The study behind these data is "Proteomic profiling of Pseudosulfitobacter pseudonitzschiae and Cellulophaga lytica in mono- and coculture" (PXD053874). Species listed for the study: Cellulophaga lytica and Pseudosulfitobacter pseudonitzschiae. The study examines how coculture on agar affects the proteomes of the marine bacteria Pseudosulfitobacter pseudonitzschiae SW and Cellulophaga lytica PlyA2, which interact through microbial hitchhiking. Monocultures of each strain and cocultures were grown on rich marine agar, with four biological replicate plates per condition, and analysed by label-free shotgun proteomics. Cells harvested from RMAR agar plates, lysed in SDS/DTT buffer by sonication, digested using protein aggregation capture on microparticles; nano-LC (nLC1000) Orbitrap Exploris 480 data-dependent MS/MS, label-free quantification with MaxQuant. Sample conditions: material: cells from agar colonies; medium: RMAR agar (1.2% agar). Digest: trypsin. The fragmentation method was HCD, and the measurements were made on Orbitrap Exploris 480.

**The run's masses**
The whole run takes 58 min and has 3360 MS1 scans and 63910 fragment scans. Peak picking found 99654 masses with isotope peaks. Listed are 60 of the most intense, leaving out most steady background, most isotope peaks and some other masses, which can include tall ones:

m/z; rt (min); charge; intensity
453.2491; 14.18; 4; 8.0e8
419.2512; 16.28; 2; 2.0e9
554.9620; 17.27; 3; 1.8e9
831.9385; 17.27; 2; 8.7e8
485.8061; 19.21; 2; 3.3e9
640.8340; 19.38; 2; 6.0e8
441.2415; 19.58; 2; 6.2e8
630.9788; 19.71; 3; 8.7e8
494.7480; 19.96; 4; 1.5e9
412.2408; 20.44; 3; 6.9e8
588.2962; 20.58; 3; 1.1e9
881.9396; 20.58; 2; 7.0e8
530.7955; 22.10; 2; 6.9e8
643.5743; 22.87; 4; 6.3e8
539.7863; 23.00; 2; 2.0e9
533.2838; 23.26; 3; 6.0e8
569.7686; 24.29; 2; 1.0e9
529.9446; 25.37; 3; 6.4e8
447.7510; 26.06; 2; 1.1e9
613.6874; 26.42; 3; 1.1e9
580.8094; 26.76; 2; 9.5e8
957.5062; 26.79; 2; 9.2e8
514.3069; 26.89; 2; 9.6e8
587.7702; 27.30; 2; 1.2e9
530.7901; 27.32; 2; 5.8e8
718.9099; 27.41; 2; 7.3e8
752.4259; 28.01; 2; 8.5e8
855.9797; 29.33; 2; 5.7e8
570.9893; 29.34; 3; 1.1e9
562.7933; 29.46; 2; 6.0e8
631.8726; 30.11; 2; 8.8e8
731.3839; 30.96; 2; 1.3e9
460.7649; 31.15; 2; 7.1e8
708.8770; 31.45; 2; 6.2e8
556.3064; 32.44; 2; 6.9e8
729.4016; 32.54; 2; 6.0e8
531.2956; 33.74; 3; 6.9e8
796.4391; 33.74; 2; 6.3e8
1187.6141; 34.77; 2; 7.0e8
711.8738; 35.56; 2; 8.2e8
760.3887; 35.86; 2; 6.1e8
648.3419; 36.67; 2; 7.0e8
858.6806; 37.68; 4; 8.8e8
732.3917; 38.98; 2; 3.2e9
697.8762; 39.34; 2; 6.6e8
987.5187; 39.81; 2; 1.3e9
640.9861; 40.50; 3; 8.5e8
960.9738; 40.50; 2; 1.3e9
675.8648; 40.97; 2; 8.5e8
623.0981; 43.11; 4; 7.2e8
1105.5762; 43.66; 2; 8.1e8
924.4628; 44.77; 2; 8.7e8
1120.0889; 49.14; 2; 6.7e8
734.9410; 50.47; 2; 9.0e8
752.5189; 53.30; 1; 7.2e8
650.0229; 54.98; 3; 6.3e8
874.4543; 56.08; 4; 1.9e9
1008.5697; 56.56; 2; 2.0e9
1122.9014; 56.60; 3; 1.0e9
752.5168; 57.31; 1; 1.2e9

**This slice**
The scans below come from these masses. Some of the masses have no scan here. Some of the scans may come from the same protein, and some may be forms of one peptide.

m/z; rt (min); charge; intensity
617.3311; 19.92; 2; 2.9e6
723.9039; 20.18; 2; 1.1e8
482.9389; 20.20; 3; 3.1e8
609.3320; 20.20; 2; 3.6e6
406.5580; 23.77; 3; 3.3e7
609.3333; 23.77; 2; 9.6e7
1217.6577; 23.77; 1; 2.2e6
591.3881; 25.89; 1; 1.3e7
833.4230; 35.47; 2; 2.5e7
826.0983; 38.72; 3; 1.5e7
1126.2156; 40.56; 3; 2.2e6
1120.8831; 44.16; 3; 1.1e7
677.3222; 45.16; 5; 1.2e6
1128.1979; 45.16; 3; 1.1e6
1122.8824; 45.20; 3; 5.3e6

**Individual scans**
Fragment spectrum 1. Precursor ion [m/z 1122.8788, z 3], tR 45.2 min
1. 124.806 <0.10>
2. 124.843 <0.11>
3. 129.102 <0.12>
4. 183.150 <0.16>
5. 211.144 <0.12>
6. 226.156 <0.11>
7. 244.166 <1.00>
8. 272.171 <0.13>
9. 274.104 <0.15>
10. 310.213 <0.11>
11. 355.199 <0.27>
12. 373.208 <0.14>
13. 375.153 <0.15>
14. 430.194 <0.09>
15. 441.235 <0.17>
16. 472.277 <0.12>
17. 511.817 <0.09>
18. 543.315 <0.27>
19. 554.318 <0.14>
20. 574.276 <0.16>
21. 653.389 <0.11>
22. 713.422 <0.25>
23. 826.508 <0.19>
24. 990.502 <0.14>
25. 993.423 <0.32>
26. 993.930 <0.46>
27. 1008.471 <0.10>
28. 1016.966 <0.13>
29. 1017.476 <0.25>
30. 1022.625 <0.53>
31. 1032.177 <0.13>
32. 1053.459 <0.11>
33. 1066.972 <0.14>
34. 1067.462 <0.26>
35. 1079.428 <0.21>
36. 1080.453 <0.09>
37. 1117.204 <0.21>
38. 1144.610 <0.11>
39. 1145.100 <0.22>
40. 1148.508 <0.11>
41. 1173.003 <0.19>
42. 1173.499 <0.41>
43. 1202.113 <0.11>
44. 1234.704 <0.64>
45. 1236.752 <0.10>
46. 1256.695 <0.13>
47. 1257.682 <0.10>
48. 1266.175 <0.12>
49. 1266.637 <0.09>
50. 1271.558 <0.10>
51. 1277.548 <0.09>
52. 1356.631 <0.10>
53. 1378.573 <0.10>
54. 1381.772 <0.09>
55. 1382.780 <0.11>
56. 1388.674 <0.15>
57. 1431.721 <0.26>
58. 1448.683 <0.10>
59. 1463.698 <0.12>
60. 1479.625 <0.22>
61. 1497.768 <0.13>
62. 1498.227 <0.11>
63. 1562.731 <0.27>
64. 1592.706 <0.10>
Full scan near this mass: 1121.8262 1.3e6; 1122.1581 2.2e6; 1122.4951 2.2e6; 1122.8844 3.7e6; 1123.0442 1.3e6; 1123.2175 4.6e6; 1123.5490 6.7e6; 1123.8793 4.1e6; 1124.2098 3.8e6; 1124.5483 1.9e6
Possible identities:
1. TGDTMSDEKNPIVLESMDFPDPVIGIAVEPK and a sodium ion in place of a proton (+21.982 Da), position not fixed by the fragments: weak
Interpreted peaks: {"y2": 244.166, "y3": 373.208, "y4": 472.277, "y5": 543.315, "y7": 713.422, "y8": 826.508, "y10": 1022.625, "y10++": 511.817, "y12": 1234.704, "y13": 1381.772, "y21++": 1144.610, "b3": 274.104, "b4": 375.153, "b10": 1079.428, "b18++": 993.423, "b19++": 1066.972, "b21++": 1173.003, "y1-H2O": 129.102, "y2-H2O": 226.156, "y3-H2O": 355.199, "b12-H2O": 1271.558, "prec-NH3+++": 1117.204, "internal-PI-CO": 183.150, "internal-PI": 211.144, "internal-PIV": 310.213, "b18++ isotope": 993.930, "b21++ isotope": 1173.499, "y13 isotope": 1382.780}

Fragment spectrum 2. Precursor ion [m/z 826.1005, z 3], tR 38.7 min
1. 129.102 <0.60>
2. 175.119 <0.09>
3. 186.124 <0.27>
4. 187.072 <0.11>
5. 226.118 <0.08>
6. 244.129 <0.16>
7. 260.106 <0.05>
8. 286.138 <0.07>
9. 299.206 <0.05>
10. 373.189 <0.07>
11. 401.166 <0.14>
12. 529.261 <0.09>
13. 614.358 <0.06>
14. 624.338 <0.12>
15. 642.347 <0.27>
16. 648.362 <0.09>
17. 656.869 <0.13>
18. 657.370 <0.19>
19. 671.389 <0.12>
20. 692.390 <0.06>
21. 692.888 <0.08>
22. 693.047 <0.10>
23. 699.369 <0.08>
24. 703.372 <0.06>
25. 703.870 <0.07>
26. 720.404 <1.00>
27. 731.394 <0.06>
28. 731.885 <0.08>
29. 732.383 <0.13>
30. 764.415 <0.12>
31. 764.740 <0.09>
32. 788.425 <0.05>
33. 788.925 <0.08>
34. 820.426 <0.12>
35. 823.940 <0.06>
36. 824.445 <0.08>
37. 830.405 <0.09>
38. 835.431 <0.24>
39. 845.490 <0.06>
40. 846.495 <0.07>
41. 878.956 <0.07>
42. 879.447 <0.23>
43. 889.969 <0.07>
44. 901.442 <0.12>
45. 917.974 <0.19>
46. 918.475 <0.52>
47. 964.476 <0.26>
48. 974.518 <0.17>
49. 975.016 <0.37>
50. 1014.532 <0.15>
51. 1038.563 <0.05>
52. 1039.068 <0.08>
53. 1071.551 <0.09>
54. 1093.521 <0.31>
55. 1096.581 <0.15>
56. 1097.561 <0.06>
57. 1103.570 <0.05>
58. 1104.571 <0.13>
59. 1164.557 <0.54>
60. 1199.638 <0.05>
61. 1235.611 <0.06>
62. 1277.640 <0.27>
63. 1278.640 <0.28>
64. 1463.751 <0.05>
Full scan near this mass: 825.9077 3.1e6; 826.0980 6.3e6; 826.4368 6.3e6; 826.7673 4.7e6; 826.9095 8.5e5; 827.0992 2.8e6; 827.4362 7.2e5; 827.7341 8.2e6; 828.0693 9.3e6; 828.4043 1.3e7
Possible identities:
1. ADVDKLGMALGKLAEEDPTFTVR: very strong
Interpreted peaks: {"y1": 175.119, "y6": 720.404, "y7": 835.431, "y8": 964.476, "y9": 1093.521, "y10": 1164.557, "y11": 1277.640, "y12++": 703.372, "y13++": 731.885, "y14++": 788.425, "y15++": 823.940, "y17++": 917.974, "y18++": 974.518, "y19++": 1038.563, "b2": 187.072, "b3": 286.138, "b4": 401.166, "b5": 529.261, "b6": 642.347, "b7": 699.369, "b8": 830.405, "b9": 901.442, "b10": 1014.532, "b11": 1071.551, "b12": 1199.638, "b13++": 656.869, "b14++": 692.390, "b6-H2O": 624.338, "b13-NH3++": 648.362, "b18-H2O++": 918.475, "prec-NH3+++": 820.426, "internal-GK": 186.124, "internal-DK": 244.129, "internal-GMA": 260.106, "internal-KLG": 299.206, "internal-LGMA": 373.189, "b13++ isotope": 657.370, "b14++ isotope": 692.888, "y12++ isotope": 703.870, "y13++ isotope": 732.383, "y14++ isotope": 788.925, "y15++ isotope": 824.445, "y18++ isotope": 975.016, "y19++ isotope": 1039.068, "y11 isotope": 1278.640}

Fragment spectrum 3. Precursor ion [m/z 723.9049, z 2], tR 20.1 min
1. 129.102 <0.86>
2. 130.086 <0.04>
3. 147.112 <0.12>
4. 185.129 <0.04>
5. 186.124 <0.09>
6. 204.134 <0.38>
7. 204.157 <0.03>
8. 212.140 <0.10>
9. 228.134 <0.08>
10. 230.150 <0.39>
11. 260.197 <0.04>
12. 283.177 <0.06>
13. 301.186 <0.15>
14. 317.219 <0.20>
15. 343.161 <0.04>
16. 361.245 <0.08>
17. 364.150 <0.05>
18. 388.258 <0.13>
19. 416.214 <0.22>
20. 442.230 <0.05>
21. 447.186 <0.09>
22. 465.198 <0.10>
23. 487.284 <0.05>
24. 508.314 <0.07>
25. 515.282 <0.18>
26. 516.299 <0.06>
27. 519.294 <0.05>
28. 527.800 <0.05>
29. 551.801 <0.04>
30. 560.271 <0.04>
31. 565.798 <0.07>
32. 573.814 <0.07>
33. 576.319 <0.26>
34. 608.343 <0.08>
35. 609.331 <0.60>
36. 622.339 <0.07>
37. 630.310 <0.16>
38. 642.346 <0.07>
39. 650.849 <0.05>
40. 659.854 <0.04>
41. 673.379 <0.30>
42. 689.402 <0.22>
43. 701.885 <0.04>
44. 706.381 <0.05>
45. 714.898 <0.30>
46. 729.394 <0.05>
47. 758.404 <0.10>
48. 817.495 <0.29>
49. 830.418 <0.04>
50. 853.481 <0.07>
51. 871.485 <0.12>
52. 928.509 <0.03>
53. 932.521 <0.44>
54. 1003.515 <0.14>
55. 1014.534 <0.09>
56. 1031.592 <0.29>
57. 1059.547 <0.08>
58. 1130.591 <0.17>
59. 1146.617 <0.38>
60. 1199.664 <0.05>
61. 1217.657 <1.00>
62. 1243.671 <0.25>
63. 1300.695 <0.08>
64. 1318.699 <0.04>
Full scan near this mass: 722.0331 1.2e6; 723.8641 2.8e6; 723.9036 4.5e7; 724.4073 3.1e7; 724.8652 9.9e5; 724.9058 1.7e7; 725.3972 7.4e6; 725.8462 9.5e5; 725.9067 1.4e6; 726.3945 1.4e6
Possible identities:
1. TKADVDKLGMALGK: very strong
Interpreted peaks: {"y1": 147.112, "y2": 204.134, "y3": 317.219, "y4": 388.258, "y5": 519.294, "y6": 576.319, "y7": 689.402, "y8": 817.495, "y9": 932.521, "y10": 1031.592, "y10++": 516.299, "y11": 1146.617, "y11++": 573.814, "y12": 1217.657, "y12++": 609.331, "y13++": 673.379, "b2": 230.150, "b3": 301.186, "b4": 416.214, "b5": 515.282, "b6": 630.310, "b7": 758.404, "b8": 871.485, "b9": 928.509, "b10": 1059.547, "b11": 1130.591, "b11++": 565.798, "b12": 1243.671, "b12++": 622.339, "b13": 1300.695, "b13++": 650.849, "y1-H2O": 129.102, "y1-NH3": 130.086, "y2-H2O": 186.124, "b2-H2O": 212.140, "b3-H2O": 283.177, "b8-H2O": 853.481, "a5": 487.284, "prec-H2O++": 714.898, "internal-AL": 185.129}

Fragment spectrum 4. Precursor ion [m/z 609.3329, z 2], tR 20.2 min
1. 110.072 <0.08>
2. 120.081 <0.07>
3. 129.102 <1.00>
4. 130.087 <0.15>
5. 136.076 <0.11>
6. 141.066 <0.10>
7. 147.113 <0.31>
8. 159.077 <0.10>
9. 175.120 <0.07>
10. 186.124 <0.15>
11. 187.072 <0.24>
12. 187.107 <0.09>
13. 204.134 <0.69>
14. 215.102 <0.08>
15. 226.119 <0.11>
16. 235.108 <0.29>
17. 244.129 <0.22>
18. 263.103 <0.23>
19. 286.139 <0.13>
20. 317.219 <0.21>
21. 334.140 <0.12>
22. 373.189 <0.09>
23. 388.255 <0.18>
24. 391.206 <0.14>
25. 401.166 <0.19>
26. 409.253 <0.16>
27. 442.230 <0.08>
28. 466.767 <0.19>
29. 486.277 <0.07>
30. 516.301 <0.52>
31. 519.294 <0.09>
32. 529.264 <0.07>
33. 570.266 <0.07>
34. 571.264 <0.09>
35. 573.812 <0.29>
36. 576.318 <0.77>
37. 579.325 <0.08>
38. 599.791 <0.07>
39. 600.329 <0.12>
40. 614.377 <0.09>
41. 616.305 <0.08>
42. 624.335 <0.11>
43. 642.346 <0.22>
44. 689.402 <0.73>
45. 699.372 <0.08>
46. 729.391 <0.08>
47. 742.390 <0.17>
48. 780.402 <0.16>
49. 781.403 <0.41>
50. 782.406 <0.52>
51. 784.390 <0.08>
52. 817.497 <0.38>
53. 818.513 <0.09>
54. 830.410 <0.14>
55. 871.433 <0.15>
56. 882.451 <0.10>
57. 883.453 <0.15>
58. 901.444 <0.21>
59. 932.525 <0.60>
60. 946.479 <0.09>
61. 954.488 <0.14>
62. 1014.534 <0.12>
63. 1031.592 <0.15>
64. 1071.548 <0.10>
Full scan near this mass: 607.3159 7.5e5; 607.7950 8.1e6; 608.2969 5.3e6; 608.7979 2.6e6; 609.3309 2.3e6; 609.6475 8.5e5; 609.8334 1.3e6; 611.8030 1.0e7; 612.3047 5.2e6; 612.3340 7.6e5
Against scan 3, the neutral mass is about 229.14 Da lighter. Recurring here: scan 3's y5, y6, y7, y8, y9, y10, y10++ and y11++. Moved by the same mass: that scan's b4 to 187.072 (b2 here), b5 to 286.139 (b3 here), b6 to 401.166 (b4 here), b7 to 529.264 (b5 here), b8 to 642.346 (b6 here).
Possible identities:
1. ADVDKLGMALGK: very strong
Interpreted peaks: {"y1": 147.113, "y2": 204.134, "y3": 317.219, "y4": 388.255, "y5": 519.294, "y6": 576.318, "y7": 689.402, "y8": 817.497, "y8++": 409.253, "y9": 932.525, "y9++": 466.767, "y10": 1031.592, "y10++": 516.301, "y11++": 573.812, "b2": 187.072, "b3": 286.139, "b4": 401.166, "b5": 529.264, "b6": 642.346, "b7": 699.372, "b8": 830.410, "b9": 901.444, "b10": 1014.534, "b11": 1071.548, "y1-H2O": 129.102, "y1-NH3": 130.087, "y2-H2O": 186.124, "y2-NH3": 187.107, "b6-H2O": 624.335, "a2": 159.077, "prec-H2O++": 600.329, "internal-DV": 215.102, "internal-DK": 244.129, "internal-LGMA": 373.189}

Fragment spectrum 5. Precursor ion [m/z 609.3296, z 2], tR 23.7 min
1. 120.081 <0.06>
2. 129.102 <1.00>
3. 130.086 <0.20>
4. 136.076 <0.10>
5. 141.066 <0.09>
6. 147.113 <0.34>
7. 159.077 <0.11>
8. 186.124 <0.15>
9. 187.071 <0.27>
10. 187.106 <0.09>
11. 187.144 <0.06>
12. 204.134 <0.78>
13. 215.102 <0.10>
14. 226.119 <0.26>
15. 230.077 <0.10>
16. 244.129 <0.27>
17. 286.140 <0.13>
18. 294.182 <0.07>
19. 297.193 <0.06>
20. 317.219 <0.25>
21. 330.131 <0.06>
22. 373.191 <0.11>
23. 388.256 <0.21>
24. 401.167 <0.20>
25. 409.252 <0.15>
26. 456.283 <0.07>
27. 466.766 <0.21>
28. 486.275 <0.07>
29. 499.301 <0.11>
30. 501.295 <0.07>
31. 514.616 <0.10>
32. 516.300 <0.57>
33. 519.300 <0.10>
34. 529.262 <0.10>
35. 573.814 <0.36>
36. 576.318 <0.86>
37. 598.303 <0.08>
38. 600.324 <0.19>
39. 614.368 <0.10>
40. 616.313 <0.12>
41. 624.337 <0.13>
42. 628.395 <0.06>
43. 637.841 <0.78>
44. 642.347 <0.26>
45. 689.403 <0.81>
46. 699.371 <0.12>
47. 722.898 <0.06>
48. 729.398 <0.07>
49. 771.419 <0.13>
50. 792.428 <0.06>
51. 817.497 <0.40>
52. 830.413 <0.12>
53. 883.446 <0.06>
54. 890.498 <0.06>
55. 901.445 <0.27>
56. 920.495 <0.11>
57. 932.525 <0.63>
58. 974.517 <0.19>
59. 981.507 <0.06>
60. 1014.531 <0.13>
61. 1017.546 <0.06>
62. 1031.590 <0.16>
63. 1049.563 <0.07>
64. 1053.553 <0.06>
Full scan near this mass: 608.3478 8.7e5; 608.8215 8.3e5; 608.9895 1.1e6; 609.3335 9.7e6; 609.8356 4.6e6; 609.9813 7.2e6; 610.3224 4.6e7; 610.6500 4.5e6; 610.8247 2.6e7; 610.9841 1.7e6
Same precursor as scan 4, but 3 min later. Shared peaks include scan 4's y7, y8, y8++, y9, y9++, y10, y10++ and y11++.
Possible identities:
1. ADVDKLGMALGK: strong
Interpreted peaks: {"y1": 147.113, "y2": 204.134, "y3": 317.219, "y4": 388.256, "y5": 519.300, "y6": 576.318, "y7": 689.403, "y8": 817.497, "y8++": 409.252, "y9": 932.525, "y9++": 466.766, "y10": 1031.590, "y10++": 516.300, "y11++": 573.814, "b2": 187.071, "b3": 286.140, "b4": 401.167, "b5": 529.262, "b6": 642.347, "b7": 699.371, "b8": 830.413, "b9": 901.445, "b10": 1014.531, "y1-H2O": 129.102, "y1-NH3": 130.086, "y2-H2O": 186.124, "y2-NH3": 187.106, "b6-H2O": 624.337, "a2": 159.077, "prec-H2O++": 600.324, "internal-DV": 215.102, "internal-DK": 244.129, "internal-DVD": 330.131, "internal-LGMA": 373.191, "internal-VDKL": 456.283}

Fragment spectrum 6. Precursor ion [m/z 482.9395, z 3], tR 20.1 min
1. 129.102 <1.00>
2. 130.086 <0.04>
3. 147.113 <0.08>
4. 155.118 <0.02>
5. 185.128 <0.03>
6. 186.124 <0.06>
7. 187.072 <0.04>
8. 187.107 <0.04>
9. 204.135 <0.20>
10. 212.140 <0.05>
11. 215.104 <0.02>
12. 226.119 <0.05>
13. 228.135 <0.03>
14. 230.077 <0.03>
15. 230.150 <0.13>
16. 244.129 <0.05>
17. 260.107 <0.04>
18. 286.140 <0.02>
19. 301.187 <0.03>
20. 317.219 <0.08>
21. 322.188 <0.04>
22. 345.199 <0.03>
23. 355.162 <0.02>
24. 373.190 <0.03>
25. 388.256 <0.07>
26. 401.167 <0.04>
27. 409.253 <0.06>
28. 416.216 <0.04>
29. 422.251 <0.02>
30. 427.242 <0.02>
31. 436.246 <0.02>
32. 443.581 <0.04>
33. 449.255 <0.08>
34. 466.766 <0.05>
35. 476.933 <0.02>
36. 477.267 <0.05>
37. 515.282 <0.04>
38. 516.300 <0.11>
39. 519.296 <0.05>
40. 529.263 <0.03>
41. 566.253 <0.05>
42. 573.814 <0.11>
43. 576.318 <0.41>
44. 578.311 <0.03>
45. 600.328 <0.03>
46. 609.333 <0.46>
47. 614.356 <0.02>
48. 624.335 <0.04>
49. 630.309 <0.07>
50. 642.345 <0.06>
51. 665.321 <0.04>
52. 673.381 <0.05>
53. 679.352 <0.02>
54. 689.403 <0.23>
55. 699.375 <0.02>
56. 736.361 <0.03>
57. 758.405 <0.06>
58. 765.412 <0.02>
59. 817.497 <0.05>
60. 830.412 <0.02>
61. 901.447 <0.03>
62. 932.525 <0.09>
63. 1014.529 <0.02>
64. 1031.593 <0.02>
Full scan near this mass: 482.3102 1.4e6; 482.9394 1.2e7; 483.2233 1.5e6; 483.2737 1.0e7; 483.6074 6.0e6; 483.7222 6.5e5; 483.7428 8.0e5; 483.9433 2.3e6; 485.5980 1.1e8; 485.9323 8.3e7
Same neutral mass as scan 3, at another charge and at about the same time. Recurring here: scan 3's y7, y8, y9, y10, y10++, y11++, y12++ and y13++.
Possible identities:
1. TKADVDKLGMALGK: very strong
Interpreted peaks: {"y1": 147.113, "y2": 204.135, "y3": 317.219, "y4": 388.256, "y5": 519.296, "y6": 576.318, "y7": 689.403, "y8": 817.497, "y8++": 409.253, "y9": 932.525, "y9++": 466.766, "y10": 1031.593, "y10++": 516.300, "y11++": 573.814, "y12++": 609.333, "y13++": 673.381, "y13+++": 449.255, "b2": 230.150, "b3": 301.187, "b4": 416.216, "b5": 515.282, "b6": 630.309, "b7": 758.405, "b8++": 436.246, "y1-H2O": 129.102, "y1-NH3": 130.086, "y2-H2O": 186.124, "y2-NH3": 187.107, "y12-H2O++": 600.328, "b2-H2O": 212.140, "b8-H2O++": 427.242, "prec-H2O+++": 476.933, "prec-NH3+++": 477.267, "internal-AL": 185.128, "internal-AD": 187.072, "internal-DV": 215.104, "internal-DK": 244.129, "internal-GMA": 260.107, "internal-ADV": 286.140, "internal-LGMA": 373.190, "internal-ADVD": 401.167}

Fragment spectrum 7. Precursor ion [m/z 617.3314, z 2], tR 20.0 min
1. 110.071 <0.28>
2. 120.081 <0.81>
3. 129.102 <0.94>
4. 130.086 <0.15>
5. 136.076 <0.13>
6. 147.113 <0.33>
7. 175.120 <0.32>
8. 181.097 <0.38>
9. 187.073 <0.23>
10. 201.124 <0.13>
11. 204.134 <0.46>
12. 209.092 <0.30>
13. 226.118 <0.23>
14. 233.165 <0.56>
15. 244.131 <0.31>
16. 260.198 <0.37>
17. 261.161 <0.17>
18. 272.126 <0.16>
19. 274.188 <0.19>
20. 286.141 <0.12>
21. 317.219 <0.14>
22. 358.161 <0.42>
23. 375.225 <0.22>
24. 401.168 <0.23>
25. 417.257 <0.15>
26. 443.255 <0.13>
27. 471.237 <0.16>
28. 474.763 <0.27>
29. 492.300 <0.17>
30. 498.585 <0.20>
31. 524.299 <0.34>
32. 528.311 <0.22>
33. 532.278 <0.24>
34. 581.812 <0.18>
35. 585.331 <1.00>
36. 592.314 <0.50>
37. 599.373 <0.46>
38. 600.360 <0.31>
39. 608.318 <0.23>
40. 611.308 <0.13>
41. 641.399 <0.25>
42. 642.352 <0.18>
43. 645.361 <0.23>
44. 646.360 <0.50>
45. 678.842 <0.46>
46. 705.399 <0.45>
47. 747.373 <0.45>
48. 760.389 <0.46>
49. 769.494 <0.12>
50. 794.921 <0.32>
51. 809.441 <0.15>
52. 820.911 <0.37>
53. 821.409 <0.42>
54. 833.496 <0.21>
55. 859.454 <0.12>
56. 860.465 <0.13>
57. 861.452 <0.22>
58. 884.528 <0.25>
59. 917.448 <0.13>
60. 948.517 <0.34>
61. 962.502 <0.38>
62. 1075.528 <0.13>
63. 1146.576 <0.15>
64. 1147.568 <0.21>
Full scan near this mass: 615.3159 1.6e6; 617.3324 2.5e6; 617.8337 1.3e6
Against scan 4, this peptide measures about 16.00 Da heavier. Recurring here: that scan's b2, b3, b4, b6, y1, y2 and y3. Shifted by that mass: scan 4's b9 to 917.448, y6 to 592.314, y7 to 705.399, y8 to 833.496, y9 to 948.517.
Possible identities:
1. ADVDKLGM[Oxidation]ALGK: very strong
Interpreted peaks: {"y1": 147.113, "y2": 204.134, "y3": 317.219, "y6": 592.314, "y7": 705.399, "y8": 833.496, "y9": 948.517, "y9++": 474.763, "y10++": 524.299, "y11++": 581.812, "b2": 187.073, "b3": 286.141, "b4": 401.168, "b6": 642.352, "b9": 917.448, "y1-H2O": 129.102, "y1-NH3": 130.086, "y7-CH4SO": 641.399, "y8-CH4SO": 769.494, "y9-CH4SO": 884.528, "y10-CH4SO++": 492.300, "prec-CH4SO++": 585.331, "prec-H2O++": 608.318}

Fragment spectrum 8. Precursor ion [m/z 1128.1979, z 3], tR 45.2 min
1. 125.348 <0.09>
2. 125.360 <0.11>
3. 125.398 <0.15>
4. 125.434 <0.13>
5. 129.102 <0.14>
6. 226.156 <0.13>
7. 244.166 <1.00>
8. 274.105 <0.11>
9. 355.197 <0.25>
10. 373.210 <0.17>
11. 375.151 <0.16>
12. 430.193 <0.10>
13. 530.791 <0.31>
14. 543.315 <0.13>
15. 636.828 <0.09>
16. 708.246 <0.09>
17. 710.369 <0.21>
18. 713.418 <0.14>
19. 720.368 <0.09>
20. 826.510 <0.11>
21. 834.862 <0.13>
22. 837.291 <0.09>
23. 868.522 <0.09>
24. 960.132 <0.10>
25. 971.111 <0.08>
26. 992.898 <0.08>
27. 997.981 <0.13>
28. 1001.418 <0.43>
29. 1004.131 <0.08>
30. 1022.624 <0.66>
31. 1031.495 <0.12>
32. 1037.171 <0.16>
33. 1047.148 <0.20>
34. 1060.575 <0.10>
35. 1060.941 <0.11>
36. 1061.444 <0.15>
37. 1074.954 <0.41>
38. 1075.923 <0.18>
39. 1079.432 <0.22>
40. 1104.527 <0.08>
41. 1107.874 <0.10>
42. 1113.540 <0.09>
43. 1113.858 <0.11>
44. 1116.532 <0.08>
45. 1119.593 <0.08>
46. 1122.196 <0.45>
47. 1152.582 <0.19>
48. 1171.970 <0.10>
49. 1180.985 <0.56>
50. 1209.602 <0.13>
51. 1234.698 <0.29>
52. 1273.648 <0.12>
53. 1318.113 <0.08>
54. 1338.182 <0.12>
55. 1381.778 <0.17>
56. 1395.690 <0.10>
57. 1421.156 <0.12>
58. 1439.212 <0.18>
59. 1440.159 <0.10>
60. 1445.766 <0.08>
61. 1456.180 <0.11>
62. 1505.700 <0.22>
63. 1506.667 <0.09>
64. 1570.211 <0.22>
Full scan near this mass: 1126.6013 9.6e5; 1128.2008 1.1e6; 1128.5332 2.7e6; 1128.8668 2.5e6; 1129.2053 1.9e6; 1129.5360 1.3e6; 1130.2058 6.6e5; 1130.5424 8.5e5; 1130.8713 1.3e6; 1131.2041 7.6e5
Possible identities:
1. TGDTMSDEKNPIVLESMDFPDPVIGIAVEPK and a calcium ion in place of two protons (+37.947 Da), position not fixed by the fragments: strong
Interpreted peaks: {"y2": 244.166, "y3": 373.210, "y5": 543.315, "y7": 713.418, "y8": 826.510, "y10": 1022.624, "y12": 1234.698, "y13": 1381.778, "y18++": 997.981, "y21++": 1152.582, "y22++": 1209.602, "y23++": 1273.648, "y24++": 1338.182, "y25++": 1395.690, "y26++": 1439.212, "y28+++": 1037.171, "b3": 274.105, "b4": 375.151, "b7": 708.246, "b8": 837.291, "b10": 1079.432, "b15++": 834.862, "b18++": 1001.418, "b19++": 1074.954, "b21++": 1180.985, "b27++": 1456.180, "b28++": 1505.700, "b29++": 1570.211, "y1-H2O": 129.102, "y2-H2O": 226.156, "y3-H2O": 355.197, "b18-NH3++": 992.898, "b21-H2O++": 1171.970, "prec-H2O+++": 1122.196}

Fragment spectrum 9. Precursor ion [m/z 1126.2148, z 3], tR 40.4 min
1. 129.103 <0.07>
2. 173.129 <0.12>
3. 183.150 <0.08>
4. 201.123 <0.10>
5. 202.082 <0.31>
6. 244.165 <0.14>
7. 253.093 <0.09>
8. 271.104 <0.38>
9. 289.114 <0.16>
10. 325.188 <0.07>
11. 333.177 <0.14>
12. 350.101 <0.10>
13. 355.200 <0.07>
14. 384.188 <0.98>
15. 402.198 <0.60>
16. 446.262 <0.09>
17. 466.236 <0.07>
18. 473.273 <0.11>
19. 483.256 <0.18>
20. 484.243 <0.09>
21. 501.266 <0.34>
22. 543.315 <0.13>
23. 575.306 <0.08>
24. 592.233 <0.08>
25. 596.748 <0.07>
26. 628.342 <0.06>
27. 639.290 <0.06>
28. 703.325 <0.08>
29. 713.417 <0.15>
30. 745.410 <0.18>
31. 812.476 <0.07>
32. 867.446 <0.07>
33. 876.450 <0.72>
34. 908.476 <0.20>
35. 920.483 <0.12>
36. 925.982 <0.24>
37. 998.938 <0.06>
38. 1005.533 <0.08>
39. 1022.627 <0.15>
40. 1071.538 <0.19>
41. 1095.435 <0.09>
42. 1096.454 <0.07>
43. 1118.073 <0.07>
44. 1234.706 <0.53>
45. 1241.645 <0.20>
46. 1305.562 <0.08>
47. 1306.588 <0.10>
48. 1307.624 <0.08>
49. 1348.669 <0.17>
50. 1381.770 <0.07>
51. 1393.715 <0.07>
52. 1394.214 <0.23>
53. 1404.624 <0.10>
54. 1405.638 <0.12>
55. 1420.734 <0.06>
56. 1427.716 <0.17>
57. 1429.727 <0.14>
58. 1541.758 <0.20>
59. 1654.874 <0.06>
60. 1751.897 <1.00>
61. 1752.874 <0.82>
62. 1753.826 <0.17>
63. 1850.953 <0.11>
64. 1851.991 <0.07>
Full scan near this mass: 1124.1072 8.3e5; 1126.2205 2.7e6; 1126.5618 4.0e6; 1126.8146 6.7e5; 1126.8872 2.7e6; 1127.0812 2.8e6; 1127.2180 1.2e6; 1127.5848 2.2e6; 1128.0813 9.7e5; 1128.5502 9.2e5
Against scan 8, this peptide measures about 5.95 Da lighter. Recurring here: scan 8's y2, y5, y7, y10, y12 and y13.
Possible identities:
1. TGDTM[Oxidation]SDEKNPIVLESM[Oxidation]DFPDPVIGIAVEPK: strong
Interpreted peaks: {"y2": 244.165, "y5": 543.315, "y7": 713.417, "y10": 1022.627, "y12": 1234.706, "y13": 1381.770, "b10": 1095.435, "b11++": 596.748, "b12": 1305.562, "b13": 1404.624, "y1-H2O": 129.103, "y3-H2O": 355.200, "b13 isotope": 1405.638}

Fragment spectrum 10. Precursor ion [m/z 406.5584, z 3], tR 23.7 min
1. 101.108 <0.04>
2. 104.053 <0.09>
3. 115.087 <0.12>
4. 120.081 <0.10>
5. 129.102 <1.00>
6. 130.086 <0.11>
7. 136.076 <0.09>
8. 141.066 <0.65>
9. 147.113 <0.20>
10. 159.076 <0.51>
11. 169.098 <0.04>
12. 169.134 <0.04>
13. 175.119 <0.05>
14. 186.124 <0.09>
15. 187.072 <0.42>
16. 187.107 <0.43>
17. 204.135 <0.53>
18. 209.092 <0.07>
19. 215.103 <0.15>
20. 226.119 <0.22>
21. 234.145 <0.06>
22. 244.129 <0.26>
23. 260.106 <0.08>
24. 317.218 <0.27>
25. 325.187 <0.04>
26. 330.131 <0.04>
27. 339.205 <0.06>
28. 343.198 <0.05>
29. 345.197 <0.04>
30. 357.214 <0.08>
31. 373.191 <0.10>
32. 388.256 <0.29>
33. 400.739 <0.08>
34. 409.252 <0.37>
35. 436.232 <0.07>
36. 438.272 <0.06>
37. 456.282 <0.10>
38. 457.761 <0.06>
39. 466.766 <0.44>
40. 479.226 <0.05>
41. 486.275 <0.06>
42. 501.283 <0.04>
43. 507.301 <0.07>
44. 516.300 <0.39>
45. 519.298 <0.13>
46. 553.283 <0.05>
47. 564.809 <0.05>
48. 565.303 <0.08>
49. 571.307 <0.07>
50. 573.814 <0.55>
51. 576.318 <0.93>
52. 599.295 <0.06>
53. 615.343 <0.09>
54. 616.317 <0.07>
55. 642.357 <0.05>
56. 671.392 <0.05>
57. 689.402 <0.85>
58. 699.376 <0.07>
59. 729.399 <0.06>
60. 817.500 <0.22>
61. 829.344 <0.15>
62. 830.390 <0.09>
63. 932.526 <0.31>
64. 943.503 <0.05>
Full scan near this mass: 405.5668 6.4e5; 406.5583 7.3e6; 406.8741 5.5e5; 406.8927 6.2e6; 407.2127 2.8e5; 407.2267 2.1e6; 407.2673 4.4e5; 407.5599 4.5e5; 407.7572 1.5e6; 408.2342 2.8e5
Same neutral mass as scan 4, in a different charge state, but 3 min later. Shared peaks include scan 4's y6, y7, y8, y8++, y9, y9++, y10++ and y11++.
Possible identities:
1. ADVDKLGMALGK: very strong
Interpreted peaks: {"y1": 147.113, "y2": 204.135, "y3": 317.218, "y4": 388.256, "y5": 519.298, "y6": 576.318, "y7": 689.402, "y8": 817.500, "y8++": 409.252, "y9": 932.526, "y9++": 466.766, "y10++": 516.300, "y11++": 573.814, "b2": 187.072, "y1-H2O": 129.102, "y1-NH3": 130.086, "y2-H2O": 186.124, "y2-NH3": 187.107, "y8-NH3++": 400.739, "y9-H2O++": 457.761, "y11-H2O++": 564.809, "y11-NH3++": 565.303, "a2": 159.076, "internal-DV": 215.103, "internal-DK": 244.129, "internal-GMA": 260.106, "internal-DVD": 330.131, "internal-VDK": 343.198, "internal-DKL": 357.214, "internal-LGMA": 373.191, "internal-VDKL": 456.282, "K immonium": 101.108, "M immonium": 104.053}

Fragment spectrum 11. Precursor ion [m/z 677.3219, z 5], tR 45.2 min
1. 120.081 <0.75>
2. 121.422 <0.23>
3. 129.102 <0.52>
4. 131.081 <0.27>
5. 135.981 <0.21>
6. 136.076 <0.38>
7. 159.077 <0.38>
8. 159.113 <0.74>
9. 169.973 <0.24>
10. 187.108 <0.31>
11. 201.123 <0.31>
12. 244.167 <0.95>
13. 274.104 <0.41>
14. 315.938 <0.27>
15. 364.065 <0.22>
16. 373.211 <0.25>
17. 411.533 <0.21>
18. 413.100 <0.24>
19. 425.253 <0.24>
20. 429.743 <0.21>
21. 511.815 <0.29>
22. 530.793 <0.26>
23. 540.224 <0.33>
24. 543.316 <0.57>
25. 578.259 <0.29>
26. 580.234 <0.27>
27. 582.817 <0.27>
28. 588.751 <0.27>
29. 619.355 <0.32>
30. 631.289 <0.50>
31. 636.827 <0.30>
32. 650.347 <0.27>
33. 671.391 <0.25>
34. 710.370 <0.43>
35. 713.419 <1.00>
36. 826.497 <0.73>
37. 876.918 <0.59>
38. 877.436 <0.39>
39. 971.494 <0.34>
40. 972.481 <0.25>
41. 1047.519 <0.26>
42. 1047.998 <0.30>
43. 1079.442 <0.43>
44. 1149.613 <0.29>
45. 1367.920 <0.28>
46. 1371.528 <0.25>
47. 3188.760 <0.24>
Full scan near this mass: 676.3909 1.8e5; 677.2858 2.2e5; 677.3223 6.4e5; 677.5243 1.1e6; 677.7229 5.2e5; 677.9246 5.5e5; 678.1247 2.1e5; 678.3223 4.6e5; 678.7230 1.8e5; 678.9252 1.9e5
Possible identities:
1. TGDTMSDEKNPIVLESMDFPDPVIGIAVEPK + a calcium ion in place of two protons (+37.947 Da) (site open): weak
Interpreted peaks: {"y2": 244.167, "y3": 373.211, "y3++": 187.108, "y5": 543.316, "y7": 713.419, "y8": 826.497, "y10++": 511.815, "y12++": 636.827, "y13++": 710.370, "y16++": 876.918, "y19++": 1047.519, "b2": 159.077, "b3": 274.104, "b10": 1079.442, "b10++": 540.224, "b11++": 588.751, "y1-H2O": 129.102, "b11-NH3++": 580.234, "a2": 131.081, "F immonium": 120.081}

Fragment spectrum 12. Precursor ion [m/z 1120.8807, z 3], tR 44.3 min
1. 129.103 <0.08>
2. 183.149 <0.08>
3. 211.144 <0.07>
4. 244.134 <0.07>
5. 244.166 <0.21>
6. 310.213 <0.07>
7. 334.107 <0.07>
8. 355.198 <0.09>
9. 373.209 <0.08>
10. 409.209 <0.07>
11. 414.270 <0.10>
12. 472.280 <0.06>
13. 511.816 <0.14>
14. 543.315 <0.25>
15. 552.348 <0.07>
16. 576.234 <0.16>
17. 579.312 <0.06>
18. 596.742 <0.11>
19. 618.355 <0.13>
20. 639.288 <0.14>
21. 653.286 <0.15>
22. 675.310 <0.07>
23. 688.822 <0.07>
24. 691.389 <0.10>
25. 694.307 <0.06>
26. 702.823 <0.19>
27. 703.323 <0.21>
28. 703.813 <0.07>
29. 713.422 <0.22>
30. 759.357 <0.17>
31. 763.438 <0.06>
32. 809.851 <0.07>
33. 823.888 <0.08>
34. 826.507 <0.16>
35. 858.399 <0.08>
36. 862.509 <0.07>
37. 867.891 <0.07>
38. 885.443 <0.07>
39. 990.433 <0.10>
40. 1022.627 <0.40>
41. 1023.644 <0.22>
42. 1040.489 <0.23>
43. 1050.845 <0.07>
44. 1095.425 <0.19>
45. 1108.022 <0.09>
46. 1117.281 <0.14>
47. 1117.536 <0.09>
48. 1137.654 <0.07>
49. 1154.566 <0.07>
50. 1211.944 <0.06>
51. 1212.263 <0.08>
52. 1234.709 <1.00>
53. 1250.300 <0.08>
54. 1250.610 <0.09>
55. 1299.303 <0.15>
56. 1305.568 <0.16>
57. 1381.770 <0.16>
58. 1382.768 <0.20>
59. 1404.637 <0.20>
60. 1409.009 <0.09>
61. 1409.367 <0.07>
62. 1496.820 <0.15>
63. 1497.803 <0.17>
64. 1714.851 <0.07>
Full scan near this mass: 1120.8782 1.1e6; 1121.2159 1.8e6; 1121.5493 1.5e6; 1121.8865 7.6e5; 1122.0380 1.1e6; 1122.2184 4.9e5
Against scan 9, the neutral mass is about 16.00 Da lighter. Recurring here: scan 9's b12, b13, y2, y5, y7, y10, y12 and y13.
Possible identities:
1. TGDTM[Oxidation]SDEKNPIVLESMDFPDPVIGIAVEPK: very strong
Interpreted peaks: {"y2": 244.166, "y3": 373.209, "y4": 472.280, "y5": 543.315, "y7": 713.422, "y8": 826.507, "y10": 1022.627, "y10++": 511.816, "y11": 1137.654, "y12": 1234.709, "y13": 1381.770, "y13++": 691.389, "y14": 1496.820, "y16": 1714.851, "b10": 1095.425, "b11++": 596.742, "b12": 1305.568, "b12++": 653.286, "b13": 1404.637, "b13++": 702.823, "b14++": 759.357, "b15++": 823.888, "b18++": 990.433, "y1-H2O": 129.103, "y3-H2O": 355.198, "b13-NH3++": 694.307, "b16-H2O++": 858.399, "internal-PI-CO": 183.149, "internal-PI": 211.144, "internal-PIV": 310.213, "internal-SMD": 334.107, "internal-PDPV": 409.209, "internal-PDPVIG": 579.312, "b13++ isotope": 703.323, "y13 isotope": 1382.768}

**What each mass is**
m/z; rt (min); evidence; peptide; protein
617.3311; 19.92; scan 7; ADVDKLGM[Oxidation]ALGK; fusA
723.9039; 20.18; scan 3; TKADVDKLGMALGK; fusA
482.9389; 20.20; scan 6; TKADVDKLGMALGK; fusA
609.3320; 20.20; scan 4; ADVDKLGMALGK; fusA
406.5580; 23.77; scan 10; ADVDKLGMALGK; fusA
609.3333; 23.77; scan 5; ADVDKLGMALGK; fusA
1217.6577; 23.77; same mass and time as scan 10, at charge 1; ADVDKLGMALGK; fusA
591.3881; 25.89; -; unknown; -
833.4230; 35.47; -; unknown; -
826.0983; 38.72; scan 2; ADVDKLGMALGKLAEEDPTFTVR; fusA
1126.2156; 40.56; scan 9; TGDTM[Oxidation]SDEKNPIVLESM[Oxidation]DFPDPVIGIAVEPK; fusA
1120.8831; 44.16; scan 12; TGDTM[Oxidation]SDEKNPIVLESMDFPDPVIGIAVEPK; fusA
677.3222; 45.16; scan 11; TGDTMSDEKNPIVLESMDFPDPVIGIAVEPK, carrying a calcium ion in place of two protons (+37.947 Da) at an undetermined site (only a guess); fusA, if the peptide is right
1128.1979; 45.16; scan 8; TGDTMSDEKNPIVLESMDFPDPVIGIAVEPK and a calcium ion in place of two protons (+37.947 Da), position not fixed by the fragments; fusA
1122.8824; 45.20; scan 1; TGDTMSDEKNPIVLESMDFPDPVIGIAVEPK, carrying a sodium ion in place of a proton (+21.982 Da) at an undetermined site (only a guess); fusA, if the peptide is right

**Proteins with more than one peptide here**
- Scans 2, 3, 4, 5, 6, 7, 8, 9, 10 and 12: 4 peptides of Elongation factor G (fusA, F0REZ0). These scans cover residues 397-452 of its 710 residues. Scans 1 and 11 may belong here too.